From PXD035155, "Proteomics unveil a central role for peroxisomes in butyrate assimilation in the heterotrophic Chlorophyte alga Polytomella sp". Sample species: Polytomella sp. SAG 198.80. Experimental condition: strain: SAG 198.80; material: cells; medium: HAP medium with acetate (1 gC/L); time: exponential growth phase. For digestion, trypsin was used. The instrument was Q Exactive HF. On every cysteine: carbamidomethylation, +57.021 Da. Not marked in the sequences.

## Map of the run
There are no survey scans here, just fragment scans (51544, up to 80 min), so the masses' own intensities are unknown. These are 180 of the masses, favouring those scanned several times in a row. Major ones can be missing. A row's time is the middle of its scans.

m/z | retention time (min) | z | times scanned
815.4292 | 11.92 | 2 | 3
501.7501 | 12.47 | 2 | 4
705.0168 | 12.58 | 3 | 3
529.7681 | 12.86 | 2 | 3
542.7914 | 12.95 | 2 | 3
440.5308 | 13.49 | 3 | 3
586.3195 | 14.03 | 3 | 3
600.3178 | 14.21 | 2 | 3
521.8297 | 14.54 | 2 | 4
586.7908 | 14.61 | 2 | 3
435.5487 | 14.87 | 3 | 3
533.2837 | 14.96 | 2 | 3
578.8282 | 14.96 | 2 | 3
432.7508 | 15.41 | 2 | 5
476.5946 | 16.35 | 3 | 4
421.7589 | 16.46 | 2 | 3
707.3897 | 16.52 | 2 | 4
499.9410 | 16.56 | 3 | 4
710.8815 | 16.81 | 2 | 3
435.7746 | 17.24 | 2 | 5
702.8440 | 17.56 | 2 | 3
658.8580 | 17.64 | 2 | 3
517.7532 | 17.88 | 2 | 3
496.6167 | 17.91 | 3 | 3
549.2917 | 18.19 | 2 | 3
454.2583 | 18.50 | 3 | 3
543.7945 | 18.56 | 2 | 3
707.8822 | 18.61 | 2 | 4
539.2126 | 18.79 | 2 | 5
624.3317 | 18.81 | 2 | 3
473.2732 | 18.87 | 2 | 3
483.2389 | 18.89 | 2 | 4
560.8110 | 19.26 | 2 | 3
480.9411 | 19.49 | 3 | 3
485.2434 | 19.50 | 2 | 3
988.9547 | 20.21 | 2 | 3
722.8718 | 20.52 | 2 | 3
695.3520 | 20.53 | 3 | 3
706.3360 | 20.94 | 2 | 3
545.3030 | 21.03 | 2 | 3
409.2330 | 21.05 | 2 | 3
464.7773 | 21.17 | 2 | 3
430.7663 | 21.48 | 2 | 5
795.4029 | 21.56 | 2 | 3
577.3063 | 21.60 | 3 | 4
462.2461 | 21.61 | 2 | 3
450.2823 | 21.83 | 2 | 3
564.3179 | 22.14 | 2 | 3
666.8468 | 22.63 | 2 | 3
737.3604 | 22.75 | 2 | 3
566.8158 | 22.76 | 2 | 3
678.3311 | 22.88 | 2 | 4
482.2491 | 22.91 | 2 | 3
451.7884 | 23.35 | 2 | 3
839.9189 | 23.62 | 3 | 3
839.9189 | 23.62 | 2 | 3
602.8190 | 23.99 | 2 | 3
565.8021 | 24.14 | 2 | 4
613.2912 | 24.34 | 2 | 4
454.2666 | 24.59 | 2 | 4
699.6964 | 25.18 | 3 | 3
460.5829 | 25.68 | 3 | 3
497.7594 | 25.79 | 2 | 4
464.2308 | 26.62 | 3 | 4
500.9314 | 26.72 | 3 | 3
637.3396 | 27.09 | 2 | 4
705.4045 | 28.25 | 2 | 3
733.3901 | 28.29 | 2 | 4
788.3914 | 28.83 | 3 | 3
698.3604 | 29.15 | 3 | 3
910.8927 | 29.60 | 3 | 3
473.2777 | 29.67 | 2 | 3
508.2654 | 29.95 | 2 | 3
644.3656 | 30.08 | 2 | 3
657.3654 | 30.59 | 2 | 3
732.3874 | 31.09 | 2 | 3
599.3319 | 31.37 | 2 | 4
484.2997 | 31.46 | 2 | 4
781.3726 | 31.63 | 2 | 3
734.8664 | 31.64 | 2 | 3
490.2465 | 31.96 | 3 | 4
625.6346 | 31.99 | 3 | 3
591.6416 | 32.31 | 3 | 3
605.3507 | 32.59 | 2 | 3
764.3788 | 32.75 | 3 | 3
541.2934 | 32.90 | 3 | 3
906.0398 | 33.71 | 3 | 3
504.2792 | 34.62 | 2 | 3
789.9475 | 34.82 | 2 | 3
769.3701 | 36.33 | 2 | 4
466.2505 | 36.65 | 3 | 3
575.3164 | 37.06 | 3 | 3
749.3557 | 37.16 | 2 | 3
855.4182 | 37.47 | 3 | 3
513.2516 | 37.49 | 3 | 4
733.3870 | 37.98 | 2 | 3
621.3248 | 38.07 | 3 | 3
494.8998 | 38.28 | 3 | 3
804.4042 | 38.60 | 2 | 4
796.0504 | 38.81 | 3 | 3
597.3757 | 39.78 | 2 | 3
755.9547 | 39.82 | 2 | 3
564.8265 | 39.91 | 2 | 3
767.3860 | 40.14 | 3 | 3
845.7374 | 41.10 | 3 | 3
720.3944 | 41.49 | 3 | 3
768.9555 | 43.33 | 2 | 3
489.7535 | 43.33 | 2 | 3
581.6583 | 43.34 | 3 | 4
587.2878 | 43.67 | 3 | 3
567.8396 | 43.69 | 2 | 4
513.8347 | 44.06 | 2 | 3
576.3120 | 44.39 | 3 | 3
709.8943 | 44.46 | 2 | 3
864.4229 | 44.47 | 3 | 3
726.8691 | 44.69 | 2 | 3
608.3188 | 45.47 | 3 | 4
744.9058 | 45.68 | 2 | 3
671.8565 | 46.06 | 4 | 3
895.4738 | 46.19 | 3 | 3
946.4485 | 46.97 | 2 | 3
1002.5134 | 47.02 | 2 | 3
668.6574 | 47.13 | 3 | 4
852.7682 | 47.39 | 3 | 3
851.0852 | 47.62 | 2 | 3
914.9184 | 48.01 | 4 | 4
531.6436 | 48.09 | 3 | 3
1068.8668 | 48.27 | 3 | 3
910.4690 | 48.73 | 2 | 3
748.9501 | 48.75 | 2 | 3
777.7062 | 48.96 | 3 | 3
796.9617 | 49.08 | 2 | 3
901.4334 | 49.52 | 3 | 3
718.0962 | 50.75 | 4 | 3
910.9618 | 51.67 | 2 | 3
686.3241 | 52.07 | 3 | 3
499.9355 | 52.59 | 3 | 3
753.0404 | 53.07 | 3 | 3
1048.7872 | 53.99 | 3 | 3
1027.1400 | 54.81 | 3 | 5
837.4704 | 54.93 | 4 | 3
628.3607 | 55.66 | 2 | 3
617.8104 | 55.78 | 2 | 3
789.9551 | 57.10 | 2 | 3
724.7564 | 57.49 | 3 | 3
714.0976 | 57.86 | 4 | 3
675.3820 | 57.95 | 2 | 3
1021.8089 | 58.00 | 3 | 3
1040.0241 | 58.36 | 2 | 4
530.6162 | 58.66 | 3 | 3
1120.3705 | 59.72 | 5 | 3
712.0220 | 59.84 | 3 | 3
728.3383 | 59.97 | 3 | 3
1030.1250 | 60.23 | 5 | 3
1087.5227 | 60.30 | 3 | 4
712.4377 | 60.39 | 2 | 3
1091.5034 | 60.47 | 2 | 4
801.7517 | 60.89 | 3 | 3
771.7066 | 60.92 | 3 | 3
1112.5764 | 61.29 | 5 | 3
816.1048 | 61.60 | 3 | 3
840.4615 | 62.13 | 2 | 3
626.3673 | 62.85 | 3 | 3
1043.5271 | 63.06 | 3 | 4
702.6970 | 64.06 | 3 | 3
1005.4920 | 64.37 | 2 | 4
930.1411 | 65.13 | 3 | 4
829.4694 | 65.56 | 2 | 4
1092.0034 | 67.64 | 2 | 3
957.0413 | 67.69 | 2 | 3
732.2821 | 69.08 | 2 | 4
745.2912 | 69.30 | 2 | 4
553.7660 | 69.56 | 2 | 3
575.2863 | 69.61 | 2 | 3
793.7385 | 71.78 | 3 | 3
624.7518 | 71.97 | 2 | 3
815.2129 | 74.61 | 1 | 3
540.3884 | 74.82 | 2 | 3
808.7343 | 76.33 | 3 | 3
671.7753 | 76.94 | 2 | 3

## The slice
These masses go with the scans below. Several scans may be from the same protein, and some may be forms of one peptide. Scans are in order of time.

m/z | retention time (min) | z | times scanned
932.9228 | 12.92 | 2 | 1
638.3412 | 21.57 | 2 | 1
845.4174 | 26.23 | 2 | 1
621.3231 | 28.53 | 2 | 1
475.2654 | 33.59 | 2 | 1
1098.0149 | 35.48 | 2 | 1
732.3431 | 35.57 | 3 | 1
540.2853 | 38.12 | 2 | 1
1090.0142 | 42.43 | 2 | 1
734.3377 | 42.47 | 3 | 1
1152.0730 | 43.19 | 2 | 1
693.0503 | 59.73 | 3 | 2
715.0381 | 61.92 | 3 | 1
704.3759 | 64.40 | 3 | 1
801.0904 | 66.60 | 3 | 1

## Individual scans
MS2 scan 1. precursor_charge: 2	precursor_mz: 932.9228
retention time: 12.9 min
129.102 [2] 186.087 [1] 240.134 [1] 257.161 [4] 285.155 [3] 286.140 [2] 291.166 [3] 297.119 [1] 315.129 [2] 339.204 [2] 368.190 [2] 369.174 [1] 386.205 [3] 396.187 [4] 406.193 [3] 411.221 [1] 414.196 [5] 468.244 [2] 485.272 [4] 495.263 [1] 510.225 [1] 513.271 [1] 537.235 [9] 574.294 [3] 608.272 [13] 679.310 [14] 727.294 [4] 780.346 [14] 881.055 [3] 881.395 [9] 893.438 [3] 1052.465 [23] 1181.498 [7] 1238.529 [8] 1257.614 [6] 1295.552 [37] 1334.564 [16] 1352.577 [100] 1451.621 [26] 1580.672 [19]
Fragment matches: 291.166 y3 +GSK, 406.193 y4 +D, 537.235 y5 +M, 608.272 y6 +A, 679.310 y7 +A, 780.346 y8 +T, 881.395 y9 +T, 1052.465 y11 +GN, 1181.498 y12 +E, 1238.529 y13 +G, 1295.552 y14 +G, 1352.577 y15 +G, 1451.621 y16 +V, 1580.672 y17 +E, 186.087 b3 +GAG, 285.155 b4 +V, 414.196 b5 +E, 513.271 b6 +V, 129.102 y1-H2O, 1334.564 y15-H2O, 396.187 b5-H2O, 495.263 b6-H2O, 257.161 a4, 386.205 a5, 485.272 a6, 286.140 internal-GVE
Proposed sequence: GAGVEVGGGEGNTTAAMDGSK (prob. 0.99)
From: Uncharacterized protein (PPAR00522_LOCUS9930, A0A7S0V052, Polytomella parva)

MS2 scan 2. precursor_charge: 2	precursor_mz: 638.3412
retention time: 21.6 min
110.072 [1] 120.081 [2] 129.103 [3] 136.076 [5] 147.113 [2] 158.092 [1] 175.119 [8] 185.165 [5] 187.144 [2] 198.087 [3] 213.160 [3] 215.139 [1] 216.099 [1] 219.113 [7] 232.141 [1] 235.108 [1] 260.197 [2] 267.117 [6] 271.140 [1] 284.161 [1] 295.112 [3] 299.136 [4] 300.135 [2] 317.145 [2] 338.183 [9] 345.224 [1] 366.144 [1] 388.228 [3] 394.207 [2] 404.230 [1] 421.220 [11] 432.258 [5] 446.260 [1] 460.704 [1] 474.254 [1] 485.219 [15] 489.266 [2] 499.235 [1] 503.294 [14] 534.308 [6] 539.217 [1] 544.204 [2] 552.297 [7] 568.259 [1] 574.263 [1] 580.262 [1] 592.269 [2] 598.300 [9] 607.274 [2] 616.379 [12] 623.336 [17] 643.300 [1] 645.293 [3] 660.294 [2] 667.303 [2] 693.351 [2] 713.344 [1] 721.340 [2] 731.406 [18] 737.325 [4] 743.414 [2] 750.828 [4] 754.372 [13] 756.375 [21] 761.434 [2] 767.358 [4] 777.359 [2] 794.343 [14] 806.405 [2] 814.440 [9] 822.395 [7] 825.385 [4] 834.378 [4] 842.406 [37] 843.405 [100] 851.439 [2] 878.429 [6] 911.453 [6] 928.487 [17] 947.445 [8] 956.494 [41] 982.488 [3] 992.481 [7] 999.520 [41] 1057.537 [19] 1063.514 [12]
Fragment matches: 175.119 y1 +R, 232.141 y2 +G, 345.224 y3 +I, 432.258 y4 +S, 503.294 y5 +A, 616.379 y6 +L, 731.406 y7 +D, 992.481 y9 +NM(+15.99), 1063.514 y10 +A, 213.160 b2 +LV, 158.092 y1-NH3, 814.440 y8-CH4SO, 928.487 y9-CH4SO, 999.520 y10-CH4SO, 185.165 a2
Proposed sequence: LVANM(+15.99)DLASIGR (prob. 0.99)
From: Uncharacterized protein (PPAR00522_LOCUS9930, A0A7S0V052, Polytomella parva)

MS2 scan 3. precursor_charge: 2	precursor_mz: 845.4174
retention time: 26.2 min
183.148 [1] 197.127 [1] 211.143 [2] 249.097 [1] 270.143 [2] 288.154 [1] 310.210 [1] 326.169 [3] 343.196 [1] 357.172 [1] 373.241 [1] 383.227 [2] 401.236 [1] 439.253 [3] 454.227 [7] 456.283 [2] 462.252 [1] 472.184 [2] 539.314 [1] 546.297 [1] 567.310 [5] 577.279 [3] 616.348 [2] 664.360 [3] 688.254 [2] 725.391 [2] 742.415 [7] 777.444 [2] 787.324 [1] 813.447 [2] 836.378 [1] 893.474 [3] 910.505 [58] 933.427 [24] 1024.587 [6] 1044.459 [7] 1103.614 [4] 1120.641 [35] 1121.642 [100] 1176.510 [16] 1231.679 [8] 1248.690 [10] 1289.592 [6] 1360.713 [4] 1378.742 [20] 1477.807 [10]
Fragment matches: 462.252 y4, 577.279 y5 +D, 836.378 y7 +CV, 933.427 y8 +P, 1176.510 y10 +DQ, 1289.592 y11 +I, 288.154 b3 +LSS, 401.236 b4 +L, 1044.459 y9-NH3, 270.143 b3-H2O, 383.227 b4-H2O, 373.241 a4
Proposed sequence: LSSLIDQPCVDSEVK (prob. 0.99)
From: Uncharacterized protein (PPAR00522_LOCUS9930, A0A7S0V052, Polytomella parva)

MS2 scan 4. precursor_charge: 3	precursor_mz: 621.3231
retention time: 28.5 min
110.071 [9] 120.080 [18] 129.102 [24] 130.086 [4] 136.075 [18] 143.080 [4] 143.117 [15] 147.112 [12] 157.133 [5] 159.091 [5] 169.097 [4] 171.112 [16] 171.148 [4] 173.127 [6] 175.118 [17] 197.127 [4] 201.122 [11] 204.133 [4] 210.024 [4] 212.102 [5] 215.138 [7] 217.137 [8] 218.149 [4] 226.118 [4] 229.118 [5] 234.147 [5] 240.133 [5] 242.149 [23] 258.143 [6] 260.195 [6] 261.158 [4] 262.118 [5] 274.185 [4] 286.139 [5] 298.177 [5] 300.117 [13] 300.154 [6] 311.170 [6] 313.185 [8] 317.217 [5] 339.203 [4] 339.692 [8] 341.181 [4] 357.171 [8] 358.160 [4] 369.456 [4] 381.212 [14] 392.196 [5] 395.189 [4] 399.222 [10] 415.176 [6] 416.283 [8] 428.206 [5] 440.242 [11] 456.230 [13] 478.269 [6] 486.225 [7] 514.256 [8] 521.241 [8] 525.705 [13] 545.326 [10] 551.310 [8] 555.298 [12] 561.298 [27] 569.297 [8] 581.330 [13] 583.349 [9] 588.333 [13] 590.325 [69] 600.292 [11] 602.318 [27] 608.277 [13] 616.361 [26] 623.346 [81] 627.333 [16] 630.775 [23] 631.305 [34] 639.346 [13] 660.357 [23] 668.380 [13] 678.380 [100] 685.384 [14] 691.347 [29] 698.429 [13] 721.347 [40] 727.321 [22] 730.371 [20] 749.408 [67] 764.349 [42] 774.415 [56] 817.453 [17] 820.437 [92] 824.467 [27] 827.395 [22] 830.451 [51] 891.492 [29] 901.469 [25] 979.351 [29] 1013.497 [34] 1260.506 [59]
Fragment matches: 147.112 y1 +K, 234.147 y2 +S, 381.212 y3 +F, 581.330 y5 +SL, 678.380 y6 +P, 339.692 y6 2+, 749.408 y7 +A, 891.492 y9 +AA, 171.112 b2 +AV, 242.149 b3 +A, 313.185 b4 +A, 129.102 y1-H2O, 130.086 y1-NH3, 691.347 b8-H2O, 143.117 a2, 240.133 internal-AAP, 286.139 internal-PST, 298.177 internal-PSL, 300.117 internal-PSD, 311.170 internal-AAAP, 339.203 internal-VAAP, 120.080 immonium F
Proposed sequence: AVAAPSDPSTAAAAPSLFSK picked at isotope +3 (prob. 0.99)
From: Uncharacterized protein (PPAR00522_LOCUS9930, A0A7S0V052, Polytomella parva)

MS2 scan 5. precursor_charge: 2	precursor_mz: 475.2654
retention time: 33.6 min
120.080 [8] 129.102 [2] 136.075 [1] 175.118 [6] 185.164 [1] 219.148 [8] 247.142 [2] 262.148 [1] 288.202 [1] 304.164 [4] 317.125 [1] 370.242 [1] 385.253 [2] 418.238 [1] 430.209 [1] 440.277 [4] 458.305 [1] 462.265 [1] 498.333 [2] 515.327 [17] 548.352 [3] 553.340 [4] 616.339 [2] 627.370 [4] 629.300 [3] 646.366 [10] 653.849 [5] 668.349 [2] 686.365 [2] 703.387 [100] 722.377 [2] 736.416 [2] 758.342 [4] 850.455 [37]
Fragment matches: 175.118 y1 +R, 458.305 y4 +ALV, 515.327 y5 +G, 646.366 y6 +M, 703.387 y7 +G, 850.455 y8 +F, 247.142 b2 +VF, 304.164 b3 +G, 370.242 y3-NH3, 686.365 y7-NH3, 219.148 a2, 317.125 internal-GMGA, 120.080 immonium F
Proposed sequence: VFGMGALVR (prob. 0.99)
From: Uncharacterized protein (PPAR00522_LOCUS9930, A0A7S0V052, Polytomella parva)

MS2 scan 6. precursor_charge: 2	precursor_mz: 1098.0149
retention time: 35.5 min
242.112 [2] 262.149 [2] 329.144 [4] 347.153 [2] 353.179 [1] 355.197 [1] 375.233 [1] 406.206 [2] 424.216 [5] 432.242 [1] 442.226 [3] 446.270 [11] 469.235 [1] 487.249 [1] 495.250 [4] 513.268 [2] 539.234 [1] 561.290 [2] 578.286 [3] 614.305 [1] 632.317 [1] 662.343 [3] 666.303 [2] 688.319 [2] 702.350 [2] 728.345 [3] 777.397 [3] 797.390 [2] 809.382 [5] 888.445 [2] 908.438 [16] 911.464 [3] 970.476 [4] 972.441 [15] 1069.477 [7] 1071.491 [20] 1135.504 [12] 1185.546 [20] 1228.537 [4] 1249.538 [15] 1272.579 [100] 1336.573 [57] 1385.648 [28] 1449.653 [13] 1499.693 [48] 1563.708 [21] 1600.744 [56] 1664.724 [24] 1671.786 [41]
Fragment matches: 262.149 y2 +SR, 375.233 y3 +I, 446.270 y4 +A, 561.290 y5 +D, 662.343 y6 +T, 809.382 y7 +M(+15.99), 972.441 y8 +Y, 1135.504 y9 +Y, 1249.538 y10 +N, 1336.573 y11 +S, 1449.653 y12 +I, 1563.708 y13 +N, 347.153 b4, 632.317 b7 +LAT, 908.438 y8-CH4SO, 1185.546 y10-CH4SO, 1272.579 y11-CH4SO, 1499.693 y13-CH4SO, 1600.744 y14-CH4SO, 1671.786 y15-CH4SO, 242.112 b3-H2O, 329.144 b4-H2O, 442.226 b5-H2O, 513.268 b6-H2O, 614.305 b7-H2O, 728.345 b8-H2O
Proposed sequence: STASLATNISNYYM(+15.99)TDAISR (prob. 0.99)
From: 4Fe-4S Mo/W bis-MGD-type domain-containing protein (PPAR00522_LOCUS2517, A0A7S0YAQ0, Polytomella parva)

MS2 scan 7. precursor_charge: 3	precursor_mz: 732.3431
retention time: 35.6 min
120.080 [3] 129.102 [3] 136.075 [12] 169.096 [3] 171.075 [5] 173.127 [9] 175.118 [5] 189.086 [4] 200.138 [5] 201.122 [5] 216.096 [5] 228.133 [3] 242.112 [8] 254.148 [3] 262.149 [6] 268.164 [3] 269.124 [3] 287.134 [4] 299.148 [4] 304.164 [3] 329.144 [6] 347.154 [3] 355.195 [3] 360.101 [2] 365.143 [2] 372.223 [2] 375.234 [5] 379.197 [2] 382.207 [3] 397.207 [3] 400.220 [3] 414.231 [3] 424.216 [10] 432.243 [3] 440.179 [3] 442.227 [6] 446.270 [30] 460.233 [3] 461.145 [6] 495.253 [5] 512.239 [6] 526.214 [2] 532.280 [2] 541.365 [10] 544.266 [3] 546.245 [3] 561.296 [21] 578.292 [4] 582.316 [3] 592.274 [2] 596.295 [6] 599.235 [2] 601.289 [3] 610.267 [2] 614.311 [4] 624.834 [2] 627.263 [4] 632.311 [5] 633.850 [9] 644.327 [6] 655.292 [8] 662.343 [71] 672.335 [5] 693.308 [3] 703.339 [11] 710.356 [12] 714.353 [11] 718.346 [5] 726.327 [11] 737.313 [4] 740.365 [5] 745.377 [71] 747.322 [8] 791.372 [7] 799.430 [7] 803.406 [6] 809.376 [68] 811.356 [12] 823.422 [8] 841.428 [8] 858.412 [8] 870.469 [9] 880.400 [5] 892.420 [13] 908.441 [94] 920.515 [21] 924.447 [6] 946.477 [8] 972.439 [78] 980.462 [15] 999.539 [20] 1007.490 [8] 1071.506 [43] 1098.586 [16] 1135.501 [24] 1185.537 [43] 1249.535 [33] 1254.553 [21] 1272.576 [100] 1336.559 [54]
Same neutral mass as scan 6, in a different charge state and at about the same time. Recurring here: that scan's y3, y4, y5, y6, y7, y8, y9 and y10.
Fragment matches: 175.118 y1 +R, 262.149 y2 +S, 375.234 y3 +I, 446.270 y4 +A, 561.296 y5 +D, 662.343 y6 +T, 809.376 y7 +M(+15.99), 972.439 y8 +Y, 1135.501 y9 +Y, 1249.535 y10 +N, 189.086 b2 +ST, 347.154 b4 +AS, 460.233 b5 +L, 946.477 b10, 544.266 y5-NH3, 644.327 y6-H2O, 745.377 y7-CH4SO, 791.372 y7-H2O, 908.441 y8-CH4SO, 1071.506 y9-CH4SO, 1272.576 y11-CH4SO, 171.075 b2-H2O, 242.112 b3-H2O, 329.144 b4-H2O, 442.227 b5-H2O, 614.311 b7-H2O, 841.428 b9-H2O, 432.243 a5, 269.124 internal-ATN-H2O, 287.134 internal-ATN, 365.143 internal-SNY, 400.220 internal-LATN, 136.075 immonium Y
Proposed sequence: STASLATNISNYYM(+15.99)TDAISR (prob. 0.99)
From: 4Fe-4S Mo/W bis-MGD-type domain-containing protein (PPAR00522_LOCUS2517, A0A7S0YAQ0, Polytomella parva)

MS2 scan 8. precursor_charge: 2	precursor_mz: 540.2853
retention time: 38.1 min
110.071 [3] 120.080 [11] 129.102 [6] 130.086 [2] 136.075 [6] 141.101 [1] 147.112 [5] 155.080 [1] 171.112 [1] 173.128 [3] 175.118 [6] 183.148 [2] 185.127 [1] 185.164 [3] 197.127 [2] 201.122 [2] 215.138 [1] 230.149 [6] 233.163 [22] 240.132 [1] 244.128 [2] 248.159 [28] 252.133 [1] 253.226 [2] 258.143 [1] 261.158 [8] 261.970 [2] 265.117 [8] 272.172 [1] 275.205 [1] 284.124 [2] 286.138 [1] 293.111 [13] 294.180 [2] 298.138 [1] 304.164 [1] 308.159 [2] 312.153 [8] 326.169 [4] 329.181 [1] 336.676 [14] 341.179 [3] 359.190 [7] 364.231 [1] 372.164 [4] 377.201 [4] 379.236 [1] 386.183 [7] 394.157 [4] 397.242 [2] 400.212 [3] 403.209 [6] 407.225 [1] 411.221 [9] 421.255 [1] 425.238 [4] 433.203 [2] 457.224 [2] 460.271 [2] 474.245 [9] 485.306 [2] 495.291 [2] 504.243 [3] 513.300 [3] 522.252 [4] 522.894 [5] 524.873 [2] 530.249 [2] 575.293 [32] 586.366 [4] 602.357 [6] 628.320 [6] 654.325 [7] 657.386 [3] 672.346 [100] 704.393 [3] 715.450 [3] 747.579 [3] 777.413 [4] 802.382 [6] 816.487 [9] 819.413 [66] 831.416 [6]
Fragment matches: 175.118 y1 +R, 403.209 y3 +PM, 474.245 y4 +A, 575.293 y5 +T, 672.346 y6 +P, 336.676 y6 2+, 819.413 y7 +F, 261.158 b2 +FI, 386.183 y3-NH3, 457.224 y4-NH3, 802.382 y7-NH3, 233.163 a2, 120.080 immonium F
Proposed sequence: FIFPTAPMR (prob. 0.99)
From: Phospholipase/carboxylesterase/thioesterase domain-containing protein (PPAR00522_LOCUS14008, A0A7S0V353, Polytomella parva)

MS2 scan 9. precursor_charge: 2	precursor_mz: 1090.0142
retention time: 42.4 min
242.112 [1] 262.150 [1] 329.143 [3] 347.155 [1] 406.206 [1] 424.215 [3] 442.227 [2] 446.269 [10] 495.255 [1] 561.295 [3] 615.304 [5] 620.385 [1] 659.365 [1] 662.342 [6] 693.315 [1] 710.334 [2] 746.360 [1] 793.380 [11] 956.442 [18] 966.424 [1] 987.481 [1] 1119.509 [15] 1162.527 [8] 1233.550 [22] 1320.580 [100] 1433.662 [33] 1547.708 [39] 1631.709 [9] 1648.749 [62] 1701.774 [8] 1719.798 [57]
Relative to scan 7, the neutral mass is about 15.99 Da lighter. Shared peaks include scan 7's b4, y2, y4, y5 and y6. Shifted by that mass: scan 7's y7 to 793.380, y8 to 956.442, y9 to 1119.509, y10 to 1233.550.
Fragment matches: 262.150 y2 +SR, 446.269 y4 +AI, 561.295 y5 +D, 662.342 y6 +T, 793.380 y7 +M, 956.442 y8 +Y, 1119.509 y9 +Y, 1233.550 y10 +N, 1320.580 y11 +S, 1433.662 y12 +I, 1547.708 y13 +N, 1648.749 y14 +T, 1719.798 y15 +A, 347.155 b4, 746.360 b8, 1631.709 y14-NH3, 1701.774 y15-H2O, 242.112 b3-H2O, 329.143 b4-H2O, 442.227 b5-H2O
Proposed sequence: STASLATNISNYYMTDAISR (prob. 0.99)
From: 4Fe-4S Mo/W bis-MGD-type domain-containing protein (PPAR00522_LOCUS2517, A0A7S0YAQ0, Polytomella parva)

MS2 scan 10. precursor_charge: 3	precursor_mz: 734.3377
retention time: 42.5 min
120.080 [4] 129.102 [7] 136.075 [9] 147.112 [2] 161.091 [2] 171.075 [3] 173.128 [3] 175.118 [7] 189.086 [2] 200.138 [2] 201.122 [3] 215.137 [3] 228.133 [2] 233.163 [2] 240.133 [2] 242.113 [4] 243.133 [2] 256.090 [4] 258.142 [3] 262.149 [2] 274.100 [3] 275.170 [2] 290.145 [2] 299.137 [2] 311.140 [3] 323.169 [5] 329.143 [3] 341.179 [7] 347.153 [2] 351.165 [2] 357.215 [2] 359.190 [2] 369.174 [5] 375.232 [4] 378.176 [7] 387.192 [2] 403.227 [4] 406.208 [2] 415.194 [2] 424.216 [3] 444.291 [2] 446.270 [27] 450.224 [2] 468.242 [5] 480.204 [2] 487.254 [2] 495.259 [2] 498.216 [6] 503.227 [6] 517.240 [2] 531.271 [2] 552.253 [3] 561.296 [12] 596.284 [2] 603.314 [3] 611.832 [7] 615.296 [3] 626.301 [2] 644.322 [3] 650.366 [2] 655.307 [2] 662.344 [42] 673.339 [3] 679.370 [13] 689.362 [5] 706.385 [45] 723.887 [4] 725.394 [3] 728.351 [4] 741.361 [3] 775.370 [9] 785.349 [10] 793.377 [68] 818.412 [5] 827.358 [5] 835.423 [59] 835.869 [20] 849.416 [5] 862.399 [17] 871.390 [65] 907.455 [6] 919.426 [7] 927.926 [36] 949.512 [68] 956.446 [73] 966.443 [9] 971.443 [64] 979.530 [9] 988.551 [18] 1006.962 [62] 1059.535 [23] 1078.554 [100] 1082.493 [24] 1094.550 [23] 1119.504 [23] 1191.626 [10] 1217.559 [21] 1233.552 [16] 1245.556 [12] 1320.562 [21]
Fragment matches: nothing assigned
Proposed sequence: no peptide assigned

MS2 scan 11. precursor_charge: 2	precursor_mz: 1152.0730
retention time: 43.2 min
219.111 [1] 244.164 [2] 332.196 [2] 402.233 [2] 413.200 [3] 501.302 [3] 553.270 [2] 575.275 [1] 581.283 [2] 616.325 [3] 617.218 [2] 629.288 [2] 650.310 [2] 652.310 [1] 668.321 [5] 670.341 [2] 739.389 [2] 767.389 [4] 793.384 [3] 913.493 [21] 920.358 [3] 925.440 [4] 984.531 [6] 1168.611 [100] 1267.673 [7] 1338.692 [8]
Fragment matches: 244.164 y2 +PK, 402.233 y4 +SA, 501.302 y5 +V, 616.325 y6 +D, 913.493 y9 +PTV, 984.531 y10 +A, 1168.611 y12 +PS, 1267.673 y13 +V, 219.111 b2 +AF, 332.196 b3 +L, 793.384 b7, 629.288 b6-NH3, 413.200 internal-PTVD
Proposed sequence: AFLAENFGDAVPSAPTVDVSAPK (prob. 0.99)
From: Uncharacterized protein (PPAR00522_LOCUS9930, A0A7S0V052, Polytomella parva)

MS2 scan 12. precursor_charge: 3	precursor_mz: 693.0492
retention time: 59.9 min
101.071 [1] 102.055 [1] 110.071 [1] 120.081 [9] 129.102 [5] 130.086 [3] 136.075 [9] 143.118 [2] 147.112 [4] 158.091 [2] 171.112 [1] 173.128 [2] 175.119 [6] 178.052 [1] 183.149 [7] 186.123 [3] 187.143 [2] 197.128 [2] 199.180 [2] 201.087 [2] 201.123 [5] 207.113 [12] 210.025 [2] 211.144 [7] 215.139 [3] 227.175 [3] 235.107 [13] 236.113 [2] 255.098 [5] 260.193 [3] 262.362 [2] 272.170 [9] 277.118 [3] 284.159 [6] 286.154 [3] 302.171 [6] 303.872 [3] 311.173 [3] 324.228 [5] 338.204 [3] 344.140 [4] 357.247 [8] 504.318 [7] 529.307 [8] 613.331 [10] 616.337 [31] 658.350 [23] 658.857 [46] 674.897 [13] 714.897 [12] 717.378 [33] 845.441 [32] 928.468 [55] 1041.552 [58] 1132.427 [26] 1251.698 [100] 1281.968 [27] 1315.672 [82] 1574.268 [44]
Fragment matches: 175.119 y1 +R, 272.170 y2 +P, 186.123 y3 2+ +V, 529.307 y5 +AS, 616.337 y6 +S, 717.378 y7 +T, 845.441 y8 +Q, 658.350 y12 2+, 714.897 y13 2+ +L, 235.107 b2 +AY, 158.091 y1-NH3, 1251.698 y12-CH4SO, 207.113 a2, 284.159 internal-SVP, 302.171 internal-LTS, 324.228 internal-ILP, 101.071 immonium Q, 136.075 immonium Y
Proposed sequence: AYLTSILPLLM(+15.99)QTSASVPR (prob. 0.99)
From: Uncharacterized protein (PPAR00522_LOCUS9930, A0A7S0V052, Polytomella parva)

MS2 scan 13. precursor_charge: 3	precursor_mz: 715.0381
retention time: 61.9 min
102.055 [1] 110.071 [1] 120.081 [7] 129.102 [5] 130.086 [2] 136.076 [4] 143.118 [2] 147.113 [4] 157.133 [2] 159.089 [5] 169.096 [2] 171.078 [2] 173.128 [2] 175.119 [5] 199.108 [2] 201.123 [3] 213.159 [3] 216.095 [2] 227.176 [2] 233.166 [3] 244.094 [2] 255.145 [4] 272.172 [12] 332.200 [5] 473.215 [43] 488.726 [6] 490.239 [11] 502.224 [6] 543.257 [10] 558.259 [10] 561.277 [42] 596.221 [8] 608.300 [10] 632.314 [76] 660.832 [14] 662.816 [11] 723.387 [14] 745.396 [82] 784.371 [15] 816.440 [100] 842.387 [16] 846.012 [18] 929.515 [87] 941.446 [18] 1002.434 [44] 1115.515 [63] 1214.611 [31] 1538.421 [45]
Fragment matches: 175.119 y1 +R, 272.172 y2 +P, 490.239 y3 +W(+31.99), 561.277 y4 +A, 632.314 y5 +A, 745.396 y6 +L, 816.440 y7 +A, 929.515 y8 +L, 1002.434 b11, 1115.515 b12 +L, 255.145 y2-NH3, 473.215 y3-NH3, 169.096 b2-H2O, 213.159 internal-LV, 102.055 immonium E, 159.089 immonium W
Proposed sequence: VSSPEGSSAEALVLALAAW(+31.99)PR (prob. 0.90)
From: Uncharacterized protein (PPAR00522_LOCUS9930, A0A7S0V052, Polytomella parva)

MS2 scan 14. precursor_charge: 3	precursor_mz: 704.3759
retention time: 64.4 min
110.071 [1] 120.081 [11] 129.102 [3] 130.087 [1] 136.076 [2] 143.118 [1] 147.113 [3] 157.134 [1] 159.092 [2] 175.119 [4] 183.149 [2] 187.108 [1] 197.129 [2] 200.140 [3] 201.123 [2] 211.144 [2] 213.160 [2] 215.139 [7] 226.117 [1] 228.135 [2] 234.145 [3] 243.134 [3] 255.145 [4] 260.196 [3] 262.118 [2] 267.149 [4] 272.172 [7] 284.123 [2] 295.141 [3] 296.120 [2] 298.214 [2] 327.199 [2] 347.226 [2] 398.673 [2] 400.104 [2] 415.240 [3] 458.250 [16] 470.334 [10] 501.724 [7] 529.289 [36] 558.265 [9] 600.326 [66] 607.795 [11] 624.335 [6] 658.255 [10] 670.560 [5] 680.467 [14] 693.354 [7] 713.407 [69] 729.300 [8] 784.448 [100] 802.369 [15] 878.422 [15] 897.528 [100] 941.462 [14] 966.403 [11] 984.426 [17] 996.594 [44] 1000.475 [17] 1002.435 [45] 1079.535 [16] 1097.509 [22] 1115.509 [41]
Against scan 13, this peptide measures about 31.99 Da lighter. Recurring here: that scan's b11, b12, y1 and y2. Moved by the same mass: scan 13's y3 to 458.250, y4 to 529.289, y5 to 600.326, y6 to 713.407, y7 to 784.448.
Fragment matches: 175.119 y1 +R, 272.172 y2 +P, 458.250 y3 +W, 529.289 y4 +A, 600.326 y5 +A, 713.407 y6 +L, 784.448 y7 +A, 897.528 y8 +L, 996.594 y9 +V, 187.108 b2 +VS, 802.369 b9, 1002.435 b11 +EA, 1115.509 b12 +L, 255.145 y2-NH3, 984.426 b11-H2O, 1097.509 b12-H2O, 213.160 internal-LV, 284.123 internal-PEG, 298.214 internal-LAL, 159.092 immonium W
Proposed sequence: VSSPEGSSAEALVLALAAWPR (prob. 0.99)
From: Uncharacterized protein (PPAR00522_LOCUS9930, A0A7S0V052, Polytomella parva)

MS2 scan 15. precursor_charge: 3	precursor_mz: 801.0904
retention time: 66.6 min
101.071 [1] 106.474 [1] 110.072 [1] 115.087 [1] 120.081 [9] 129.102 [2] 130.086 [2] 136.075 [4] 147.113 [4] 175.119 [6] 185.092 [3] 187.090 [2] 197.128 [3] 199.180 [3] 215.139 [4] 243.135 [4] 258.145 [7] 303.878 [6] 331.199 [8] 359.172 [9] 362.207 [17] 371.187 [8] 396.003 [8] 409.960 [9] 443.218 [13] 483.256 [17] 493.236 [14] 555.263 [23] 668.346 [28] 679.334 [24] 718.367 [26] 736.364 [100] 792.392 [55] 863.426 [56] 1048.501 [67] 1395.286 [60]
Fragment matches: 147.113 y1 +K, 362.207 y3 +SQ, 493.236 y4 +M, 792.392 y7 +LDA, 863.426 y8 +A, 1048.501 y10 +NA, 258.145 b3 +SGL, 129.102 y1-H2O, 130.086 y1-NH3, 101.071 immonium Q
Proposed sequence: SGLPMASPALLTTLNAALDAMSQK (prob. 0.90)
From: Uncharacterized protein (PPAR00522_LOCUS9930, A0A7S0V052, Polytomella parva)

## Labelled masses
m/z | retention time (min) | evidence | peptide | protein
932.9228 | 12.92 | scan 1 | GAGVEVGGGEGNTTAAMDGSK | Uncharacterized protein (A0A7S0V052)
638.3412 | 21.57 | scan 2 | LVANM(+15.99)DLASIGR | Uncharacterized protein (A0A7S0V052)
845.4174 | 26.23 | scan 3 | LSSLIDQPCVDSEVK | Uncharacterized protein (A0A7S0V052)
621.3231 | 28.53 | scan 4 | AVAAPSDPSTAAAAPSLFSK picked at isotope +3 | Uncharacterized protein (A0A7S0V052)
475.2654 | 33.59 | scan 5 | VFGMGALVR | Uncharacterized protein (A0A7S0V052)
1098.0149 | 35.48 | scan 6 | STASLATNISNYYM(+15.99)TDAISR | 4Fe-4S Mo/W bis-MGD-type domain-containing protein (A0A7S0YAQ0)
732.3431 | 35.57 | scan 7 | STASLATNISNYYM(+15.99)TDAISR | 4Fe-4S Mo/W bis-MGD-type domain-containing protein (A0A7S0YAQ0)
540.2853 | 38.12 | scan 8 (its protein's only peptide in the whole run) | FIFPTAPMR | Phospholipase/carboxylesterase/thioesterase domain-containing protein (A0A7S0V353) (rests on one peptide)
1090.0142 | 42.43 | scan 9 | STASLATNISNYYMTDAISR | 4Fe-4S Mo/W bis-MGD-type domain-containing protein (A0A7S0YAQ0)
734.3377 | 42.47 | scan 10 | unassigned | -
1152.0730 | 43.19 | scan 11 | AFLAENFGDAVPSAPTVDVSAPK | Uncharacterized protein (A0A7S0V052)
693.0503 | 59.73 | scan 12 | AYLTSILPLLM(+15.99)QTSASVPR | Uncharacterized protein (A0A7S0V052)
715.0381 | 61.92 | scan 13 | VSSPEGSSAEALVLALAAW(+31.99)PR | Uncharacterized protein (A0A7S0V052)
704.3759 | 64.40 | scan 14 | VSSPEGSSAEALVLALAAWPR | Uncharacterized protein (A0A7S0V052)
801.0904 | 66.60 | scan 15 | SGLPMASPALLTTLNAALDAMSQK | Uncharacterized protein (A0A7S0V052)

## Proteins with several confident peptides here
- Scans 1, 2, 3, 4, 5, 11, 12, 13, 14 and 15: 9 peptides of Uncharacterized protein (PPAR00522_LOCUS9930, A0A7S0V052, Polytomella parva). These scans cover residues 52-74, 160-192, 231-251, 314-373, 556-570 and 635-646 of its 1057 residues.